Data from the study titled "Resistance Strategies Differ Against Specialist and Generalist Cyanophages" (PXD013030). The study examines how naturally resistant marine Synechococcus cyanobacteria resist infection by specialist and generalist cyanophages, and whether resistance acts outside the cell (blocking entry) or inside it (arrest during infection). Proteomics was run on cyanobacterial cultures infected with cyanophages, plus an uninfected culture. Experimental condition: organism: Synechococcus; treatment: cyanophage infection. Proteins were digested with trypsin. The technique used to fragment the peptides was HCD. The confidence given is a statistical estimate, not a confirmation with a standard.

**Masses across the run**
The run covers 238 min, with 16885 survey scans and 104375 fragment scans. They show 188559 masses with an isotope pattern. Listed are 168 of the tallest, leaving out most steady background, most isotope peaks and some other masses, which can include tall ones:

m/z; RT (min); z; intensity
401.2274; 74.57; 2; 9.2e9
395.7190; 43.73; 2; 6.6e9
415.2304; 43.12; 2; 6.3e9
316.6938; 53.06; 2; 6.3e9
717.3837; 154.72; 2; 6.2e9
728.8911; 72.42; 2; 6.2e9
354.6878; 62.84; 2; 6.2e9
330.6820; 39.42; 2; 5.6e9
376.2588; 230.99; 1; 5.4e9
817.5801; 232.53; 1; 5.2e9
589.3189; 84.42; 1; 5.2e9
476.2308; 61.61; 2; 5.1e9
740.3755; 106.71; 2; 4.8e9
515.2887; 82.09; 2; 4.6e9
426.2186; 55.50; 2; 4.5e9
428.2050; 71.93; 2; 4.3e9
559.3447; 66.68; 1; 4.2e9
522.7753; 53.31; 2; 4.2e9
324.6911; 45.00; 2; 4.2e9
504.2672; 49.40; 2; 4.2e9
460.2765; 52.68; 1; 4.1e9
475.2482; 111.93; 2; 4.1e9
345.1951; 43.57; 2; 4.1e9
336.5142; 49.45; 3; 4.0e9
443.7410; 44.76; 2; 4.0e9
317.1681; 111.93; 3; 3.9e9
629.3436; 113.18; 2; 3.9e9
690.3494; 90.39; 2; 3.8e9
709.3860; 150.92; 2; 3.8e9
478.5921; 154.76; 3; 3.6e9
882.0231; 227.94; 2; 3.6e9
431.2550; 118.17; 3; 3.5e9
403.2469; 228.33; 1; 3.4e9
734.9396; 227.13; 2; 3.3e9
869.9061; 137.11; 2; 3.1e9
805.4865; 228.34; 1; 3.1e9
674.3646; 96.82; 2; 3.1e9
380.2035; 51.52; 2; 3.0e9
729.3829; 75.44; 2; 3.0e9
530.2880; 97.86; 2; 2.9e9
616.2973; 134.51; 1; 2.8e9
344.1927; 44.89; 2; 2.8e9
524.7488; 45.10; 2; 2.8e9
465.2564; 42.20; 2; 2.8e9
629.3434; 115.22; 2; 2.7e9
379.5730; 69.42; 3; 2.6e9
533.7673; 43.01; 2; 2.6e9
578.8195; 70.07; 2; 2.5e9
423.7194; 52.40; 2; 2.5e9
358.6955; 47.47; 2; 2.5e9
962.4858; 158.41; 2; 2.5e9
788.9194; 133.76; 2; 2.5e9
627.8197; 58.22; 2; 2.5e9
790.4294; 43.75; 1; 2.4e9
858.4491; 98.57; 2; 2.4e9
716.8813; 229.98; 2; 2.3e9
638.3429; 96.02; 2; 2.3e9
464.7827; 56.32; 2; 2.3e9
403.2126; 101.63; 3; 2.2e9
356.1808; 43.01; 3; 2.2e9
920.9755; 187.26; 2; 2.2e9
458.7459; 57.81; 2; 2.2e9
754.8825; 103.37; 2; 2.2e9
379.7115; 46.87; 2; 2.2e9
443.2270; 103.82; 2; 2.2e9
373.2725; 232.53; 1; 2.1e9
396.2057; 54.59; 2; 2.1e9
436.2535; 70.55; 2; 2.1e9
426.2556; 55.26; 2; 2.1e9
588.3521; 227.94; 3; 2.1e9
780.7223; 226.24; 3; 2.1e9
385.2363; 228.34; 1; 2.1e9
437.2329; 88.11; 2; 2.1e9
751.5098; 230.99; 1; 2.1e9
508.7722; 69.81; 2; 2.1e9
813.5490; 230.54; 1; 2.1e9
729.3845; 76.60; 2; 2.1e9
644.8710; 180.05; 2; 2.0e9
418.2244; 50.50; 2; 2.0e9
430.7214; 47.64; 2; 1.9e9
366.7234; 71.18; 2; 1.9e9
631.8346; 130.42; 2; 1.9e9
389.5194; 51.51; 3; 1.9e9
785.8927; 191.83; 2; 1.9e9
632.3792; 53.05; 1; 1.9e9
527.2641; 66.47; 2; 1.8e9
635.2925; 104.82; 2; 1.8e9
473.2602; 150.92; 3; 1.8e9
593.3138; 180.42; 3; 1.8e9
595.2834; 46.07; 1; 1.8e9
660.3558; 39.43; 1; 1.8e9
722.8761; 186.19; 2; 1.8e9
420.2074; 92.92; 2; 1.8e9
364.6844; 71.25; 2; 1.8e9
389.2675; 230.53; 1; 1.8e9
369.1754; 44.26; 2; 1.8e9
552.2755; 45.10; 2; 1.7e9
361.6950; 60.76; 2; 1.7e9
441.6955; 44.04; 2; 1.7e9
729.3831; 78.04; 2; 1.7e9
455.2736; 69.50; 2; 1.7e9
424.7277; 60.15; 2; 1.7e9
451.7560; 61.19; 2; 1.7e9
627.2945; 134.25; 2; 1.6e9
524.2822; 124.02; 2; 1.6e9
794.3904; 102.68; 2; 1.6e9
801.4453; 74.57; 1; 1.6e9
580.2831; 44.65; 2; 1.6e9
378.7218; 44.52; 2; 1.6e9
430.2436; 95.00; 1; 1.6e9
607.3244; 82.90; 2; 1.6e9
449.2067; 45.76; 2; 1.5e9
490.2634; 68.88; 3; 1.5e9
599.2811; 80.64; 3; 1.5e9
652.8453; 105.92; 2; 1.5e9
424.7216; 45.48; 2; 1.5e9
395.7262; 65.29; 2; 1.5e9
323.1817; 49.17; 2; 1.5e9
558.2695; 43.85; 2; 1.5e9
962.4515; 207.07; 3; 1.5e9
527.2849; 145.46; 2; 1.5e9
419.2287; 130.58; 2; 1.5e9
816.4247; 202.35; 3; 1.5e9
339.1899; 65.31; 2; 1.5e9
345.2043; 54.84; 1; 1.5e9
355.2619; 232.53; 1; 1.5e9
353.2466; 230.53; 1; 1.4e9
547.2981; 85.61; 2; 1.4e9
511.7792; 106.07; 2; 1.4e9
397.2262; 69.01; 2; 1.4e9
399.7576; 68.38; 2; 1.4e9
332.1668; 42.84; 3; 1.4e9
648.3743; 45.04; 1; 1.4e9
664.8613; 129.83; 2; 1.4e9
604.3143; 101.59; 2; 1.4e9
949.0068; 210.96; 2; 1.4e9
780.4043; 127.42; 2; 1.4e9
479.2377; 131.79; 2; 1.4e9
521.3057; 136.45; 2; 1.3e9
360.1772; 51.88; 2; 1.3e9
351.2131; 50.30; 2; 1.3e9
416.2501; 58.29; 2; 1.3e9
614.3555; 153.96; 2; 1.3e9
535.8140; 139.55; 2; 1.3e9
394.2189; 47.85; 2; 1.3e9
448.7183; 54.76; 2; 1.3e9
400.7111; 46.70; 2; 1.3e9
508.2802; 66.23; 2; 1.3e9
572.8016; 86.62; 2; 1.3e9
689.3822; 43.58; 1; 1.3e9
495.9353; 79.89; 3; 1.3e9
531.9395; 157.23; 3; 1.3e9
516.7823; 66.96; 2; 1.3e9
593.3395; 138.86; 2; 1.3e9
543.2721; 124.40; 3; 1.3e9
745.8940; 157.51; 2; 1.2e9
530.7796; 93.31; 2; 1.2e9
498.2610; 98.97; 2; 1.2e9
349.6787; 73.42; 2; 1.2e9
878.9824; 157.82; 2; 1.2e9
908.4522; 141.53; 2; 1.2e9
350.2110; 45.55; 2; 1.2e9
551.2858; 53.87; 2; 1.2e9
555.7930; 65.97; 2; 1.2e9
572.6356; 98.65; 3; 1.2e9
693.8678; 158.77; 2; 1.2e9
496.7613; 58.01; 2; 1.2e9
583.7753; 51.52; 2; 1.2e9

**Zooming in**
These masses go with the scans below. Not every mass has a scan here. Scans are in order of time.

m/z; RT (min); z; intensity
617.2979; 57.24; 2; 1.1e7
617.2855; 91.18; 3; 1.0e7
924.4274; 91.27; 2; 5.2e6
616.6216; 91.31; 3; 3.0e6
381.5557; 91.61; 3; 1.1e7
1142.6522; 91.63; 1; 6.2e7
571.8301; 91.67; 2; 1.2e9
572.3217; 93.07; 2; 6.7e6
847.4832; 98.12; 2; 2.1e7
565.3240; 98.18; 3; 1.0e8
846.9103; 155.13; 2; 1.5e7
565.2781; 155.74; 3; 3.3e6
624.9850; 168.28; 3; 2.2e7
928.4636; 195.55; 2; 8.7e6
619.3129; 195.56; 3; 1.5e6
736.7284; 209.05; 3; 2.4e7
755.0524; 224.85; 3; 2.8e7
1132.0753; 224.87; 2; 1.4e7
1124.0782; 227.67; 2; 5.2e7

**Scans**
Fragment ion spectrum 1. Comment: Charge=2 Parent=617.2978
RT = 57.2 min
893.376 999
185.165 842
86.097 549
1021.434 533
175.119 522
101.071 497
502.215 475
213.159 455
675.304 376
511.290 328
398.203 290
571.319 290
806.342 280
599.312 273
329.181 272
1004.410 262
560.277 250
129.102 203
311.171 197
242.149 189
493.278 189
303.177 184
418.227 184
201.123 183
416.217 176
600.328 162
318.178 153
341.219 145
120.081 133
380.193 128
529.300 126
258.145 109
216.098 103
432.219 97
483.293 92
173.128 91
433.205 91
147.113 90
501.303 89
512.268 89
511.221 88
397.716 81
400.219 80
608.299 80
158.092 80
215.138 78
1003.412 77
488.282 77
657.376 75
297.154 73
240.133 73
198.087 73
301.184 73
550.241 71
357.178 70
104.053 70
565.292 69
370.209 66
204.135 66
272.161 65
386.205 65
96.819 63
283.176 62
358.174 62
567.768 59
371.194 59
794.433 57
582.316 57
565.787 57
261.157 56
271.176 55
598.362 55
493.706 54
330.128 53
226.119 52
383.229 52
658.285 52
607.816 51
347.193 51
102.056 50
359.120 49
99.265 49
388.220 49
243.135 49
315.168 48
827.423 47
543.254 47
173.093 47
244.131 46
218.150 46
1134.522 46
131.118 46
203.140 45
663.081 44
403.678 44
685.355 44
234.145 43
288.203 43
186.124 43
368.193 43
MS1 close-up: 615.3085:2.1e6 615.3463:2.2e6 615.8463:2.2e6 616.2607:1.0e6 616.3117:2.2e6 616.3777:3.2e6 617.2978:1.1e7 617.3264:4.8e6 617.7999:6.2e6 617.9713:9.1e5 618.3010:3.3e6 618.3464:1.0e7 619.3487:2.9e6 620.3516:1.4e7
Assignments:
imm. L/I	86.097
imm. Q	101.071
imm. E	102.056
imm. M	104.053
y1-NH3	158.092
y1	175.119
a2	185.165
internal QS-H2O	198.087
b2	213.159
internal QS	216.098
internal LQ	242.149
y2	303.177
internal LQS-H2O	311.171
internal LQS	329.181
b3	341.219
y6 2+	403.678
y3	432.219
y8-H2O 2+	502.215
y8 2+	511.221
y4-NH3	543.254
y4	560.277
y9 2+	567.768
y5	675.304
y6	806.342
y7	893.376
y8-NH3	1004.410
y8	1021.434
y9	1134.522
Call: VLQSMDQEQR (confidence 0.99)

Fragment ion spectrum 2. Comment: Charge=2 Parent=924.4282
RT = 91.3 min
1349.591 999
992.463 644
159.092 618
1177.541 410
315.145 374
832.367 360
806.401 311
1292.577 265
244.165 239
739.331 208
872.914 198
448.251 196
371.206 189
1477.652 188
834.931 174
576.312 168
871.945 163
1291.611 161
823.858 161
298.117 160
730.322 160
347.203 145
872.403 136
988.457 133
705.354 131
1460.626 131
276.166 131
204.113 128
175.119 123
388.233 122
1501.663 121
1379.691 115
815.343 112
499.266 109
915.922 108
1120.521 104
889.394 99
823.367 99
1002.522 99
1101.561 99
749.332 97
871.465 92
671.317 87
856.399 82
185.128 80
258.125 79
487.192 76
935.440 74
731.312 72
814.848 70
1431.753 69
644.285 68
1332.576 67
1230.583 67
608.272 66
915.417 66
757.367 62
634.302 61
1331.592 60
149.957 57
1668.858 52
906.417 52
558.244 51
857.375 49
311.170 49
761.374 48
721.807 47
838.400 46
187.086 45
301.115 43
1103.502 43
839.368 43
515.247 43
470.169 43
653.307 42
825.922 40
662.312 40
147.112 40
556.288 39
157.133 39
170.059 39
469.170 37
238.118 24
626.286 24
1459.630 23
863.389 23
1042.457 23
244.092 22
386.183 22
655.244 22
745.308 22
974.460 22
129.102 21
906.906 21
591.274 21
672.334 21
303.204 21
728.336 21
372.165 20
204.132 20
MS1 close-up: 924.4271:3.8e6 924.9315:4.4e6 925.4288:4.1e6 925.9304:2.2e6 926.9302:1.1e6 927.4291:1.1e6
Assignments:
a2	157.133
imm. W	159.092
y1	175.119
b2	185.128
internal AW	258.125
y2	276.166
internal QGD	301.115
internal WQ	315.145
y3	347.203
b3	371.206
internal WQG	372.165
internal AWQ	386.183
y4	448.251
internal WQGD	487.192
b4	499.266
b5	556.288
y5	576.312
b6-H2O	653.307
b6	671.317
y6	705.354
b7	728.336
y14-H2O 2+	730.322
y14 2+	739.331
y7	806.401
y15-H2O 2+	823.367
y15-NH3 2+	823.858
y15 2+	832.367
b8-NH3	839.368
b8	856.399
p-H2O 2+	915.417
p-NH3 2+	915.922
y8	935.440
y9-H2O	974.460
y9	992.463
b10	1042.457
y10-NH3	1103.502
y10	1120.521
y11	1177.541
y12	1292.577
y13-H2O	1331.592
y13-NH3	1332.576
y13	1349.591
y14-H2O	1459.630
y14-NH3	1460.626
y14	1477.652
b14	1501.663
Call: LAWQGDGQGETEQTATR (confidence 0.99)

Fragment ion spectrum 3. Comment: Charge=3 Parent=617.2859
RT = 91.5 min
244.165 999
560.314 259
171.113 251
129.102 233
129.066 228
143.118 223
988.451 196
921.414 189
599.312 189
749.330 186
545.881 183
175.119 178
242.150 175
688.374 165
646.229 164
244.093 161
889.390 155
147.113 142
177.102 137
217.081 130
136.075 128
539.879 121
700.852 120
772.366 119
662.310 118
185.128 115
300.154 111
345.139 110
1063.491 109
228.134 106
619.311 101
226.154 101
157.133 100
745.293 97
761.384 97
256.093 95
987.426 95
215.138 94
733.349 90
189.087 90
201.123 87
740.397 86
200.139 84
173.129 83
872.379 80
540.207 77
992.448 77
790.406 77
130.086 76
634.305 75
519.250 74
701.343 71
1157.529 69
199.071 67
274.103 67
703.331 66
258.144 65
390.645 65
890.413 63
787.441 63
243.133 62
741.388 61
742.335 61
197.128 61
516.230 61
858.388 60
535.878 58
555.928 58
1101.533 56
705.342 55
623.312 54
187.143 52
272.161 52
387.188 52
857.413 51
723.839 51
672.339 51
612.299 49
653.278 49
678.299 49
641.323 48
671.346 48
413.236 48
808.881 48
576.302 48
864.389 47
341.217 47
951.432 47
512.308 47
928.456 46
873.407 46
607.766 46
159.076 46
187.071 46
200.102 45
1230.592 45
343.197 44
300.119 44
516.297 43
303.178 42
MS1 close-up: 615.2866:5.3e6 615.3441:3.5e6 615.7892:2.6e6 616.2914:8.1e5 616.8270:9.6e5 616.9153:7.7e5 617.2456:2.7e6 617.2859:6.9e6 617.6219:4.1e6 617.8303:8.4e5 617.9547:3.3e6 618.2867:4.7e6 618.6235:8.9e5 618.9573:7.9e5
Assignments:
a2	157.133
y1	175.119
b2	185.128
y5	576.302
y6	705.342
y9	992.448
Call: LAWQ[Deamidated]GDGQGETEQTATR selected as M+1 (confidence 0.25); or LAWQGDGQ[Deamidated]GETEQTATR selected as M+1 (confidence 0.25); or LAWQGDGQGETEQTATR selected as M+2 (confidence 0.15)
Deamidation and a 13C precursor both add about 1 Da.

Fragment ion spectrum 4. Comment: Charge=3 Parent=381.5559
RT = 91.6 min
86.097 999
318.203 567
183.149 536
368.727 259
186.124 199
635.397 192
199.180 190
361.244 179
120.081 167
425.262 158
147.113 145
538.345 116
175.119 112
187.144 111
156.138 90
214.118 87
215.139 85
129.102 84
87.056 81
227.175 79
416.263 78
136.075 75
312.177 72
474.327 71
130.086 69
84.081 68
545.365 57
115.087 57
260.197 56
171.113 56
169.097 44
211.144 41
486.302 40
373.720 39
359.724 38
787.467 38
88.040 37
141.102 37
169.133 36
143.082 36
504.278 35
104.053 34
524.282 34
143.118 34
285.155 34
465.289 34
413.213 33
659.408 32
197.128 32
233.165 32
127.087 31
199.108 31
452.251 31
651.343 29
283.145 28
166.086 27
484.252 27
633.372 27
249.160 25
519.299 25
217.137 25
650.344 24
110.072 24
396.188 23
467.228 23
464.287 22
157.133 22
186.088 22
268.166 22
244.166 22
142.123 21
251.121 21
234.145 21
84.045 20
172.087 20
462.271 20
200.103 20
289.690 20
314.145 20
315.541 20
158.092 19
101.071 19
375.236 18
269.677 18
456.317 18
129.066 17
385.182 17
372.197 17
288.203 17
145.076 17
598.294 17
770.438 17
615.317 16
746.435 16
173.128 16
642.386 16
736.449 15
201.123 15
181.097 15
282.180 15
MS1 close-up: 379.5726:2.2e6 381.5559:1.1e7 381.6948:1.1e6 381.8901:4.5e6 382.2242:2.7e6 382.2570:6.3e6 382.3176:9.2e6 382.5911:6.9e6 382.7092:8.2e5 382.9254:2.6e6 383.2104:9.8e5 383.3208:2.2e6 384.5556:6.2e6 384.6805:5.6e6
Assignments:
imm. K-NH3	84.081
imm. L/I	86.097
a1	87.056
y1-H2O	129.102
y1-NH3	130.086
y1	147.113
a2	186.124
internal AAG	200.103
b2	214.118
y2	260.197
b3	285.155
internal AGAN	314.145
y3	361.244
b5-NH3	396.188
b5	413.213
y4-H2O	456.317
b6-NH3	467.228
y4	474.327
b6	484.252
y5	545.365
b7	598.294
y6-NH3	642.386
y6	659.408
y8-NH3	770.438
y8	787.467
Call: NVAAGANAITLK (confidence 0.99)

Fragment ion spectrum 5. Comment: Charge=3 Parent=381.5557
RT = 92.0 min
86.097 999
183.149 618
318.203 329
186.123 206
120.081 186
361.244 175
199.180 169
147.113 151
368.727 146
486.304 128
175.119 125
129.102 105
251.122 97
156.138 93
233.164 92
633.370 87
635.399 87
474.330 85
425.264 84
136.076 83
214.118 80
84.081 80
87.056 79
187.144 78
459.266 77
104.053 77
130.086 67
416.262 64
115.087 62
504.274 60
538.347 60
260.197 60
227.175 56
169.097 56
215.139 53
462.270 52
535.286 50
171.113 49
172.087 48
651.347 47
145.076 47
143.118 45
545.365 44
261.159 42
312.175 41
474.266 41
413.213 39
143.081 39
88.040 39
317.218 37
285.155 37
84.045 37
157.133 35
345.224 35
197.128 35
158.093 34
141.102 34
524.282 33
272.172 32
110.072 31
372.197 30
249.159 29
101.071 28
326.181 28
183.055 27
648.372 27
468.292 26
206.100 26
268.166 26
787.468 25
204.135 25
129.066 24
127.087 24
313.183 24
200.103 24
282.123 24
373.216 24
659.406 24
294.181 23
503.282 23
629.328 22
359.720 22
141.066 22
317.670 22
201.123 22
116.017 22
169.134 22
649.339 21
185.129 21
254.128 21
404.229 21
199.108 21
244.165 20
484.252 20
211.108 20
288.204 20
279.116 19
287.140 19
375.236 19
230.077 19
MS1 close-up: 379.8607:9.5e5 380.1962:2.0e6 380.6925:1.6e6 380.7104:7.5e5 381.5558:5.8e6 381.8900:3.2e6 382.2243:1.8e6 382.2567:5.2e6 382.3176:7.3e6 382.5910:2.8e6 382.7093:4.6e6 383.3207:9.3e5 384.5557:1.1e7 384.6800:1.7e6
The same precursor as scan 4 and at about the same time. Recurring here: that scan's b6, y1, y2, y3, y4, y5, y6 and y8.
Assignments:
imm. K-NH3	84.081
imm. L/I	86.097
a1	87.056
y1-H2O	129.102
y1-NH3	130.086
y1	147.113
a2	186.123
internal AAG	200.103
b2	214.118
y2	260.197
b3	285.155
y3	361.244
b5	413.213
y4	474.330
b6	484.252
y5	545.365
y6	659.406
y8	787.468
Call: NVAAGANAITLK (confidence 0.99)

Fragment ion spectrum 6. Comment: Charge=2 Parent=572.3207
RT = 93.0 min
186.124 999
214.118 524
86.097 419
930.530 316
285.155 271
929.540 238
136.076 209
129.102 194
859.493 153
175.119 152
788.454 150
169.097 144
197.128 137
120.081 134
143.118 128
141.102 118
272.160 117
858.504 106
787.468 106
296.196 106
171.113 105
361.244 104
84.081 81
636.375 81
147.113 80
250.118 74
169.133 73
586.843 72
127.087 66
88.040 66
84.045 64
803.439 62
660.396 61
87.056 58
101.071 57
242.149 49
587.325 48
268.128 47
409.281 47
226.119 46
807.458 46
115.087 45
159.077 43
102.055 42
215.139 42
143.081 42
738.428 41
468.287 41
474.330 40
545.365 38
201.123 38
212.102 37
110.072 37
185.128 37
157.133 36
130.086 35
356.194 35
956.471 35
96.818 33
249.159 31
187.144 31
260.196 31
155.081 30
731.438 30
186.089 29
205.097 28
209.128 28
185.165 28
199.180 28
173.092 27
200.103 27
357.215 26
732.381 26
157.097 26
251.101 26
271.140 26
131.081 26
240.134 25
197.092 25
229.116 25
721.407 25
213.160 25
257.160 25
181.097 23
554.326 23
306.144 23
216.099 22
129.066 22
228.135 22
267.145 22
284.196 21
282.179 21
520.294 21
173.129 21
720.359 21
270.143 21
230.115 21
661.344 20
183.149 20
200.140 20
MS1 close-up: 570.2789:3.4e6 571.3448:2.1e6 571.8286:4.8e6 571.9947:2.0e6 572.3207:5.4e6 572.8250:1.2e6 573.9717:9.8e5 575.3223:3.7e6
Relative to scan 4, this peptide measures about 0.98 Da heavier. The peaks in common include scan 4's b2, b3, y1, y2, y3, y4 and y5. Shifted by that mass: that scan's y6 to 660.396, y8 to 788.454.
Assignments:
imm. K-NH3	84.081
imm. L/I	86.097
a1	87.056
internal AG-CO	101.071
internal AA-CO	115.087
internal AG	129.066
y1-H2O	129.102
y1-NH3	130.086
internal AA	143.081
internal VA-CO	143.118
y1	147.113
internal AI-CO	157.133
internal VA	171.113
internal AI	185.128
a2	186.124
internal IT-CO	187.144
b2-NH3	197.092
internal IT-H2O	197.128
internal AAG	200.103
b2	214.118
internal IT	215.139
internal VAA	242.149
a3	257.160
y2	260.196
b3-H2O	267.145
b3-NH3	268.128
internal AAGA	271.140
b3	285.155
b4	356.194
y7-H2O 2+	357.215
y3	361.244
y4	474.330
y5	545.365
y6	660.396
y7	731.438
y8	788.454
y9	859.493
y10	930.530
Call: NVAAGAN[Deamidated]AITLK (confidence 0.99)

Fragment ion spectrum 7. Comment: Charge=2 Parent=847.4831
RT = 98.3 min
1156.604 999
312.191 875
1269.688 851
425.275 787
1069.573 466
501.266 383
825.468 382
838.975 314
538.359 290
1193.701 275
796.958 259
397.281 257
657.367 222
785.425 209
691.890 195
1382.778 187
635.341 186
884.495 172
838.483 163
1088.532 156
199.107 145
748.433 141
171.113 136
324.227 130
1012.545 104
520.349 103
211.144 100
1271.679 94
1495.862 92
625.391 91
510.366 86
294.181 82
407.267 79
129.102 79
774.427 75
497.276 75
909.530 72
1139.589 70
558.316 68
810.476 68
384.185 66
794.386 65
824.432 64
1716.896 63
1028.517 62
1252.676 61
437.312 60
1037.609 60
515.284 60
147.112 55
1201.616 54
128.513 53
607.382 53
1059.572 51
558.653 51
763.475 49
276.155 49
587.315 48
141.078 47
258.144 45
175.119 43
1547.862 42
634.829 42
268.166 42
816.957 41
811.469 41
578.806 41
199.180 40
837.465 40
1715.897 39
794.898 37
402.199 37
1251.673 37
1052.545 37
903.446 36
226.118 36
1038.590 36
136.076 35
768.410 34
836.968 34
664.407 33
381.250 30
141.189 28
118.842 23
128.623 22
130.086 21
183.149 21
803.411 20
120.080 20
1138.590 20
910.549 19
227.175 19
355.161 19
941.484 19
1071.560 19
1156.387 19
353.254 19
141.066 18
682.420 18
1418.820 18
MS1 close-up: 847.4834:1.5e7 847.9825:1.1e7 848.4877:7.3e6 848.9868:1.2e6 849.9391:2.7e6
Assignments:
y1-H2O	129.102
y1-NH3	130.086
y1	147.112
a2	171.113
internal PL-CO	183.149
b2	199.107
internal LI-CO	199.180
internal PL	211.144
internal PQ	226.118
internal LI	227.175
y2-H2O	258.144
y2	276.155
b3-H2O	294.181
b3	312.191
internal PLI	324.227
internal PQE	355.161
a4	397.281
b4-H2O	407.267
b4	425.275
internal PLII	437.312
y4	501.266
a5	510.366
b5-H2O	520.349
b5	538.359
y10 2+	578.806
b6-H2O	607.382
b6	625.391
y5	657.367
b7-H2O	664.407
y12 2+	691.890
y13 2+	748.433
b14 2+	774.427
y6	785.425
y14 2+	796.958
b8	810.476
p-H2O 2+	838.483
p-NH3 2+	838.975
y7	884.495
b9	909.530
y8	1012.545
y9-NH3	1052.545
y9	1069.573
y10-H2O	1138.590
y10-NH3	1139.589
y10	1156.604
b11	1193.701
y11-H2O	1251.673
y11	1269.688
y12	1382.778
b13	1418.820
y13	1495.862
b14	1547.862
Call: TPLIISGQVQRPQEK (confidence 0.99)

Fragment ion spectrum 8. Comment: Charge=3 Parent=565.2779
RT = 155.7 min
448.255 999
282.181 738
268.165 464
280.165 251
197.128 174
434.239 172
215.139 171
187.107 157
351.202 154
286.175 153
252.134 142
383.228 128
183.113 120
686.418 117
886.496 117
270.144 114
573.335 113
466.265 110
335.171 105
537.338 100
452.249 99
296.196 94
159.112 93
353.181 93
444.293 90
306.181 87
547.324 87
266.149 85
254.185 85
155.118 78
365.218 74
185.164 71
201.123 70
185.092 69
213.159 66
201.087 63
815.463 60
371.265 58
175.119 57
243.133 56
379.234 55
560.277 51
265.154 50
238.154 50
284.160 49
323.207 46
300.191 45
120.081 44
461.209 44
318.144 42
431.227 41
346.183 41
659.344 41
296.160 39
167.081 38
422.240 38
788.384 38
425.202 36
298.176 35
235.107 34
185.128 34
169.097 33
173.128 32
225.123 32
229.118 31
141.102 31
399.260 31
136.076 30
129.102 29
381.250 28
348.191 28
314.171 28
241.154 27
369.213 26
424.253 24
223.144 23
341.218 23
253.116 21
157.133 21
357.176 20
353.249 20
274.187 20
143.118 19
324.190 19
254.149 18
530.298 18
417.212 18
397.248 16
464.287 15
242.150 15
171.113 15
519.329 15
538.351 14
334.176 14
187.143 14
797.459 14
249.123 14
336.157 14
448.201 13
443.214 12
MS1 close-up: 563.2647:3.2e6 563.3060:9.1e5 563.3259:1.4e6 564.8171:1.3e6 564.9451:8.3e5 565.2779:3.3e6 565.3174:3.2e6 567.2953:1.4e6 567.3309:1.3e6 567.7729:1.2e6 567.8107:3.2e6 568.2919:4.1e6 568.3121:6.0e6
Assignments:
imm. F	120.081
y1	175.119
a2	201.123
b2	229.118
y3	346.183
b3	357.176
y4	461.209
y5	560.277
y6	659.344
y7	788.384
Call: DLQFSSQVEVVDGNR selected as M+1 (confidence 0.90)

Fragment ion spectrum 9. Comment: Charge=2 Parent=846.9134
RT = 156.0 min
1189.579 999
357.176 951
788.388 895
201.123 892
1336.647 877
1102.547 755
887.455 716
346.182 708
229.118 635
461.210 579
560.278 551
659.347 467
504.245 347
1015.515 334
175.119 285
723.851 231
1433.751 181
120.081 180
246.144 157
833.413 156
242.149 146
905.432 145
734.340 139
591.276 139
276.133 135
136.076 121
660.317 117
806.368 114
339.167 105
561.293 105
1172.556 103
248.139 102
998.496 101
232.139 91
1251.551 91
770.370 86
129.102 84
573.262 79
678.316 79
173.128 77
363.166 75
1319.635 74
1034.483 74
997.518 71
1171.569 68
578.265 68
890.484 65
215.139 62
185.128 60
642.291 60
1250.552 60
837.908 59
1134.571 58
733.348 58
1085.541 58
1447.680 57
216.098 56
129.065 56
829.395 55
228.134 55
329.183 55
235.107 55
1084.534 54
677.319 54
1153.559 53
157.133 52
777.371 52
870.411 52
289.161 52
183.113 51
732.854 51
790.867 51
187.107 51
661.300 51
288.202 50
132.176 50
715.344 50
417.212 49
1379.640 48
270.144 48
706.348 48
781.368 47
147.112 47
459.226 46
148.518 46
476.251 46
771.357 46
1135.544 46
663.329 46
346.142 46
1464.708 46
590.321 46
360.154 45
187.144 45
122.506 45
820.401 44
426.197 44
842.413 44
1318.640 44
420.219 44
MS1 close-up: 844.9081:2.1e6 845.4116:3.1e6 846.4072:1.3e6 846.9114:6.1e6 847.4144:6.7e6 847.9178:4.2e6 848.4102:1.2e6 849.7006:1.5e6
Assignments:
imm. F	120.081
y1	175.119
a2	201.123
internal SQ	216.098
internal QV	228.134
b2	229.118
internal FS	235.107
internal LQ	242.149
internal QF-CO	248.139
internal QF	276.133
y2	289.161
a3	329.183
b3-H2O	339.167
y3	346.182
b3	357.176
internal QFS	363.166
y4	461.210
a4	476.251
b4	504.245
y5	560.278
b5-H2O	573.262
b5	591.276
y6	659.347
y12-NH3 2+	660.317
y13-H2O 2+	723.851
y13 2+	732.854
y7-NH3	771.357
y7	788.388
b7	806.368
p-H2O 2+	837.908
y8	887.455
b8	905.432
y9-NH3	998.496
y9	1015.515
b9	1034.483
y10-H2O	1084.534
y10-H2O iso1	1085.541
y10	1102.547
y11-H2O	1171.569
y11-NH3	1172.556
y11	1189.579
y12-H2O	1318.640
y12	1336.647
y13-NH3	1447.680
y13	1464.708
Call: DLQFSSQVEVVDGNR (confidence 0.99)

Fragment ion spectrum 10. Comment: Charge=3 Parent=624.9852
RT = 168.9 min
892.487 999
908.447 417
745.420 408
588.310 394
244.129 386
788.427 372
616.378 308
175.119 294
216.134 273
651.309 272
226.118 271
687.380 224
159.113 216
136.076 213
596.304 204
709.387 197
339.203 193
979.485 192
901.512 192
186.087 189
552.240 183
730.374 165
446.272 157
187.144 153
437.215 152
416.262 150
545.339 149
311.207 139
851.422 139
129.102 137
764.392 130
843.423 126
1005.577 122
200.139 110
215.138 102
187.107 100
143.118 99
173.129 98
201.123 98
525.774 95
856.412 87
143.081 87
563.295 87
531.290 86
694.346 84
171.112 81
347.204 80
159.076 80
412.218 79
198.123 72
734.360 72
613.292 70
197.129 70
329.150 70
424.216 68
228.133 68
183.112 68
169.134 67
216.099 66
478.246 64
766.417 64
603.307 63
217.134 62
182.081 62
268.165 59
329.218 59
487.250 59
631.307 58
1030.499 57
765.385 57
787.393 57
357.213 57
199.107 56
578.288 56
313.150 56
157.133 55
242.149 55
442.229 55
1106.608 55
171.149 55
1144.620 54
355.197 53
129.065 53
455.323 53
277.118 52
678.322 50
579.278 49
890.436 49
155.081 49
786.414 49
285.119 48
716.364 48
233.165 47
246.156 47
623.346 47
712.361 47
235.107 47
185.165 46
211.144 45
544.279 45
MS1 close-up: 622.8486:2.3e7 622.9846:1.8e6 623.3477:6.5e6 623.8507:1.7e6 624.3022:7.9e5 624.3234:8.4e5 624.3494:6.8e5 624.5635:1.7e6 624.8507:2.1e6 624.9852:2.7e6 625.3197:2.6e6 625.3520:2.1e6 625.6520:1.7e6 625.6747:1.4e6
Assignments:
y1	175.119
a2	200.139
internal AGS	216.099
b2	228.133
internal PGI	268.165
internal GSLV	357.213
b4-H2O	424.216
y3	437.215
b4	442.229
y4	552.240
b6-H2O	578.288
b6-NH3	579.278
b6	596.304
y5	651.309
b7	709.387
y14 2+	716.364
y6	764.392
y7	851.422
y8-H2O	890.436
y8	908.447
y9	979.485
Call: QVVDPGIGQAGSLVDFDR (confidence 0.99)

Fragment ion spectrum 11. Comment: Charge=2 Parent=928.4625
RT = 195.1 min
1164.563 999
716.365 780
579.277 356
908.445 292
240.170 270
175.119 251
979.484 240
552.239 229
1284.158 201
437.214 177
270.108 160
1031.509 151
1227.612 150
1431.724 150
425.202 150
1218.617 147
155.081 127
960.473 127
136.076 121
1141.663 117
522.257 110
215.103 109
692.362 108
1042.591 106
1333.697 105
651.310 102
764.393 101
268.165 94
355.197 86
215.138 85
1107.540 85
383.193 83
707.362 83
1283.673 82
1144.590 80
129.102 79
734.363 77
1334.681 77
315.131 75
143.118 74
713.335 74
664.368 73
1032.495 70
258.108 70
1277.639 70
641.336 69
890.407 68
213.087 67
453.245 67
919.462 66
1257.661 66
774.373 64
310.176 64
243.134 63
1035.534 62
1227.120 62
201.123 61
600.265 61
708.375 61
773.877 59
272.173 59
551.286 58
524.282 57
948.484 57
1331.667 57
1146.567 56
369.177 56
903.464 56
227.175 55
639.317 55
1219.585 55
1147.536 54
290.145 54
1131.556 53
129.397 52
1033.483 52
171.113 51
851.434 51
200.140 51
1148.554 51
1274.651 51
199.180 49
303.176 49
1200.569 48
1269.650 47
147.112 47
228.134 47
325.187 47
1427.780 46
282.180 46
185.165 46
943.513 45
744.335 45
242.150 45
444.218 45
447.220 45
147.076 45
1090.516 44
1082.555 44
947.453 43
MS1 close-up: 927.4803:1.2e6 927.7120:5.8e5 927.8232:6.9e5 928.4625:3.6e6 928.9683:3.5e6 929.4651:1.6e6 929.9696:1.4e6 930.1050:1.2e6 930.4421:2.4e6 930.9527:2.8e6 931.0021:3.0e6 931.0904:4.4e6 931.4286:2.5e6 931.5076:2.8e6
Relative to scan 10, the neutral mass is about 17.02 Da lighter. Shared peaks include that scan's y3, y4, y5, y6, y7, y8, y9 and y14 2+. Shifted by that mass: scan 10's b4 to 425.202, b6 to 579.277, b7 to 692.362.
Assignments:
internal GI-CO	143.118
internal PG	155.081
internal GI	171.113
y1	175.119
internal SL	201.123
internal DP	213.087
internal VD	215.103
internal GIG	228.134
internal PGI	268.165
internal DPG	270.108
a3	282.180
y2	290.145
b3	310.176
internal PGIG	325.187
internal VDPG	369.177
internal DPGI	383.193
b4	425.202
y3	437.214
internal PGIGQ	453.245
b5	522.257
internal PGIGQA	524.282
a6	551.286
y4	552.239
b6	579.277
y5	651.310
a7	664.368
b7	692.362
y14-H2O 2+	707.362
y14 2+	716.365
y6	764.393
y15 2+	773.877
y15 2+ iso1	774.373
y7	851.434
y8	908.445
p-H2O 2+	919.462
b10	948.484
y9	979.484
y10-NH3	1090.516
y10	1107.540
y11-NH3	1147.536
y11	1164.563
y12	1277.639
y13	1334.681
y14	1431.724
Call: [Gln->pyro-Glu]-QVVDPGIGQAGSLVDFDR (confidence 0.99)

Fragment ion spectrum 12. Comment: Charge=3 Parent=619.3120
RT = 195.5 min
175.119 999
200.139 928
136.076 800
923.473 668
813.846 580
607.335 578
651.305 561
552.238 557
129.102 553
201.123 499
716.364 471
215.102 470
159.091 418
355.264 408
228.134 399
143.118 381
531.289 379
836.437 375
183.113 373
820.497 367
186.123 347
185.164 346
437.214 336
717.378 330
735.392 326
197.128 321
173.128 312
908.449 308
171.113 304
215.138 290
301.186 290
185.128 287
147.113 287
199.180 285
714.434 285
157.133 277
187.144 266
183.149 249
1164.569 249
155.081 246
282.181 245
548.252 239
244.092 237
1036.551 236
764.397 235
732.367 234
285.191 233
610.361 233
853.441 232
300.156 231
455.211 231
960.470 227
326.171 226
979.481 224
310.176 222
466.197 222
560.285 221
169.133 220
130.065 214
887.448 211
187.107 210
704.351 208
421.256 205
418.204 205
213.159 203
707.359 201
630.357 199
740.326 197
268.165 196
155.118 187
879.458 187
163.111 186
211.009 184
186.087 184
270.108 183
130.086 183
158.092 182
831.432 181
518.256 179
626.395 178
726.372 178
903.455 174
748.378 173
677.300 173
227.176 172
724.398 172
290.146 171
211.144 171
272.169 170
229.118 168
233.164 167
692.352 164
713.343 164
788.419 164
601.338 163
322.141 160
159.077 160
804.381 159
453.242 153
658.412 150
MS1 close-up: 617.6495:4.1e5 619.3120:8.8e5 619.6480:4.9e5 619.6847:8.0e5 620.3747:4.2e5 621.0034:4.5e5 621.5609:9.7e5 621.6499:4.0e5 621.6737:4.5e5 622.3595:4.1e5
Same neutral mass as scan 11, at another charge and at about the same time. Recurring here: scan 11's y3, y4, y5, y6, y8, y9, y11 and y14 2+.
Assignments:
y1-NH3	158.092
y1	175.119
a2	183.113
internal GIG	228.134
internal PGI	268.165
internal DPG	270.108
a3	282.181
y2	290.146
b3	310.176
y3	437.214
internal PGIGQ	453.242
y4	552.238
y5	651.305
b7	692.352
y14-H2O 2+	707.359
y14 2+	716.364
y6	764.397
y8	908.449
y9	979.481
y11	1164.569
Call: [Gln->pyro-Glu]-QVVDPGIGQAGSLVDFDR (confidence 0.99)
Looks chimeric with: GKVPVEPLLSTQWFVR, charge 3, m/z 619.35; its peaks: b2 186.123, b3 285.191, y3 421.256, y4 607.335, y5 735.392, b8 820.497, y6 836.437, y7 923.473, y8 1036.551

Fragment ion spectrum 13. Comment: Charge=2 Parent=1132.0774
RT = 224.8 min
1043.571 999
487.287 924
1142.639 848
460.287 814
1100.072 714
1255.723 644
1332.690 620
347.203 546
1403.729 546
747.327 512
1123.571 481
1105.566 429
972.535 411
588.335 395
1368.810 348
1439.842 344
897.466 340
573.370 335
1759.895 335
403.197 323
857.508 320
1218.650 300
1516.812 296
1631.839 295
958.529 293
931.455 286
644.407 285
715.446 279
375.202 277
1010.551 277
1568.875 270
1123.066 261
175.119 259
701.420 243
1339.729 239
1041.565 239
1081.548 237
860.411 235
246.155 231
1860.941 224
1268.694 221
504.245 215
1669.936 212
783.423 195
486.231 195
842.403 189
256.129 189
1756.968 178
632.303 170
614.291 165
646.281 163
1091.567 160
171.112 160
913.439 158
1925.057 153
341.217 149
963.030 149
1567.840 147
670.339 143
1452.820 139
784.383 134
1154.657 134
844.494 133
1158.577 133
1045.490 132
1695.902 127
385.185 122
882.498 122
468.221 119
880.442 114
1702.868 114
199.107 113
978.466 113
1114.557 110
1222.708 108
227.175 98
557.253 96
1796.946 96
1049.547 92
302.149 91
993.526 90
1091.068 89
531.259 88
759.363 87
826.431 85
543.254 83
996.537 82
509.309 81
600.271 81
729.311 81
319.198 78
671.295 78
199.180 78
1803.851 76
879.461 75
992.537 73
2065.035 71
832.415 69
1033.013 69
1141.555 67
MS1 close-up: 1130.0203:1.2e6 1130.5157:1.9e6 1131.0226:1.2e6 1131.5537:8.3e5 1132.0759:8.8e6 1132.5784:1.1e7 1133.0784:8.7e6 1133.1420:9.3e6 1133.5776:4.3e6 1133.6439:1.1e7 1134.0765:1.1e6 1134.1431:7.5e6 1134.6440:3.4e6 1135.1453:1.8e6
Assignments:
a2	171.112
y1	175.119
b2	199.107
internal IL-CO	199.180
internal IL	227.175
y2	246.155
b3	256.129
internal PGF	302.149
y3	347.203
a4	375.202
b4-H2O	385.185
b4	403.197
y4	460.287
b5-H2O	486.231
b5	504.245
b6-H2O	543.254
y5	573.370
b7-H2O	614.291
b7	632.303
y6	644.407
y7	715.446
b8	747.327
a9	832.415
b9-H2O	842.403
y8	844.494
b9	860.411
b10-H2O	913.439
b10	931.455
y9	958.529
y20 2+	1033.013
y10-CH4SO	1041.565
b11	1045.490
y21-CH4SO 2+	1049.547
y21 2+	1081.548
p-CH4SO 2+	1100.072
y10	1105.566
p-H2O 2+	1123.066
p-H2O 2+ iso1	1123.571
b12-NH3	1141.555
y11-CH4SO	1154.657
b12	1158.577
y11	1218.650
y12-CH4SO	1268.694
y12	1332.690
y13-CH4SO	1339.729
y13	1403.729
y14-CH4SO	1452.820
y14	1516.812
y15-CH4SO	1567.840
y15	1631.839
y17-CH4SO	1695.902
y16	1702.868
y17	1759.895
y18-CH4SO	1796.946
b18	1803.851
y18	1860.941
y20	2065.035
Call: TPGFTGADLANLM[Oxidation]NEAAILTAR (confidence 0.99)

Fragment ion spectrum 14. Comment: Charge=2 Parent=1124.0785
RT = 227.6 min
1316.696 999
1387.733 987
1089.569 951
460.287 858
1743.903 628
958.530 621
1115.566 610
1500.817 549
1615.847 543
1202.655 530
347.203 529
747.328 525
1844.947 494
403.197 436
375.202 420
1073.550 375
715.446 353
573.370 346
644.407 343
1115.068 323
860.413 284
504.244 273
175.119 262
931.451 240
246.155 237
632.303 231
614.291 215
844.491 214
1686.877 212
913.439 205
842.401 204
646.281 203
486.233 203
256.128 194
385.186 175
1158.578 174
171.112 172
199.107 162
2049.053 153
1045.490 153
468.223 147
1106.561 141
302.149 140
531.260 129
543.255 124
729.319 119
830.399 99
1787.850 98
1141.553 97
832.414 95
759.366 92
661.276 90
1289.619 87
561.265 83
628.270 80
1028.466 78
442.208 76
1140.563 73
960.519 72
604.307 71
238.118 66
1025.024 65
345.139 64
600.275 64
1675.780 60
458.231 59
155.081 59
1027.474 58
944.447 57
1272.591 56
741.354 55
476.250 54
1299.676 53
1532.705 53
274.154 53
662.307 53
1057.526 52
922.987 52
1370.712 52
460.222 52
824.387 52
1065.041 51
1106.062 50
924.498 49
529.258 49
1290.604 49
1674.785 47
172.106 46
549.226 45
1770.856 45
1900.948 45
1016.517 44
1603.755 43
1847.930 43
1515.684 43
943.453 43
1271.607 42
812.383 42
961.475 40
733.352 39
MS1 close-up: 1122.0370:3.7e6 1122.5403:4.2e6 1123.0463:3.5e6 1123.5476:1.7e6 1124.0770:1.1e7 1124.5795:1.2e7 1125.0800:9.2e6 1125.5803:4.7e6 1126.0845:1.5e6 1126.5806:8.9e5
Relative to scan 13, the neutral mass is about 16.00 Da lighter. Shared peaks include that scan's y2, y3, y4, y5, y6, y7, y8 and y9. Moved by the same mass: scan 13's b18 to 1787.850, y10 to 1089.569, y11 to 1202.655, y12 to 1316.696, y13 to 1387.733.
Assignments:
internal PG	155.081
a2	171.112
y1	175.119
b2	199.107
b3-H2O	238.118
y2	246.155
b3	256.128
internal PGF	302.149
internal TGAD	345.139
y3	347.203
a4	375.202
b4-H2O	385.186
b4	403.197
y4	460.287
a5	476.250
b5-H2O	486.233
b5	504.244
b6-H2O	543.255
b6	561.265
y5	573.370
a7	604.307
b7-H2O	614.291
b7	632.303
y6	644.407
y7	715.446
b8-H2O	729.319
b8	747.328
a9	832.414
b9-H2O	842.401
y8	844.491
b9	860.413
b10-H2O	913.439
y18 2+	922.987
b10	931.451
y9	958.530
y20-NH3 2+	1016.517
y20 2+	1025.024
b11-H2O	1027.474
b11-NH3	1028.466
b11	1045.490
y21-NH3 2+	1065.041
y21 2+	1073.550
y10	1089.569
p-H2O 2+	1115.068
p-NH3 2+	1115.566
b12-H2O	1140.563
b12-NH3	1141.553
b12	1158.578
y11	1202.655
b13-H2O	1271.607
b13-NH3	1272.591
b13	1289.619
y12-NH3	1299.676
y12	1316.696
y13-NH3	1370.712
y13	1387.733
y14	1500.817
b15-NH3	1515.684
b15	1532.705
y15	1615.847
b17	1674.785
b17 iso1	1675.780
y16	1686.877
y17	1743.903
b18	1787.850
y18	1844.947
b19	1900.948
y20	2049.053
Call: TPGFTGADLANLMNEAAILTAR (confidence 0.99)

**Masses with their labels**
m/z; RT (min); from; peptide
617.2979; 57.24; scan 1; VLQSMDQEQR
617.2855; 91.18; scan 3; LAWQ[Deamidated]GDGQGETEQTATR selected as M+1 (only a guess)
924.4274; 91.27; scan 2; LAWQGDGQGETEQTATR
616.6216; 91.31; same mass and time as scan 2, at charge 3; LAWQGDGQGETEQTATR
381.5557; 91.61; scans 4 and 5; NVAAGANAITLK
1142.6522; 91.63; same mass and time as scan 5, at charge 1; NVAAGANAITLK
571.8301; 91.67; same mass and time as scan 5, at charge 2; NVAAGANAITLK
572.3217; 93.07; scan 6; NVAAGAN[Deamidated]AITLK
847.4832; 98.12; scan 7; TPLIISGQVQRPQEK
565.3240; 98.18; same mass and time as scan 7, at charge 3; TPLIISGQVQRPQEK
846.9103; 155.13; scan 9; DLQFSSQVEVVDGNR
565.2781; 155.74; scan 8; DLQFSSQVEVVDGNR selected as M+1
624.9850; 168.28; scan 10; QVVDPGIGQAGSLVDFDR
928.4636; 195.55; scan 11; [Gln->pyro-Glu]-QVVDPGIGQAGSLVDFDR
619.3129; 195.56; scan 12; [Gln->pyro-Glu]-QVVDPGIGQAGSLVDFDR
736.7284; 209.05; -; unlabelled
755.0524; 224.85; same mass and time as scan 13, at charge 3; TPGFTGADLANLM[Oxidation]NEAAILTAR
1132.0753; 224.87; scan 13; TPGFTGADLANLM[Oxidation]NEAAILTAR
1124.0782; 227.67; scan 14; TPGFTGADLANLMNEAAILTAR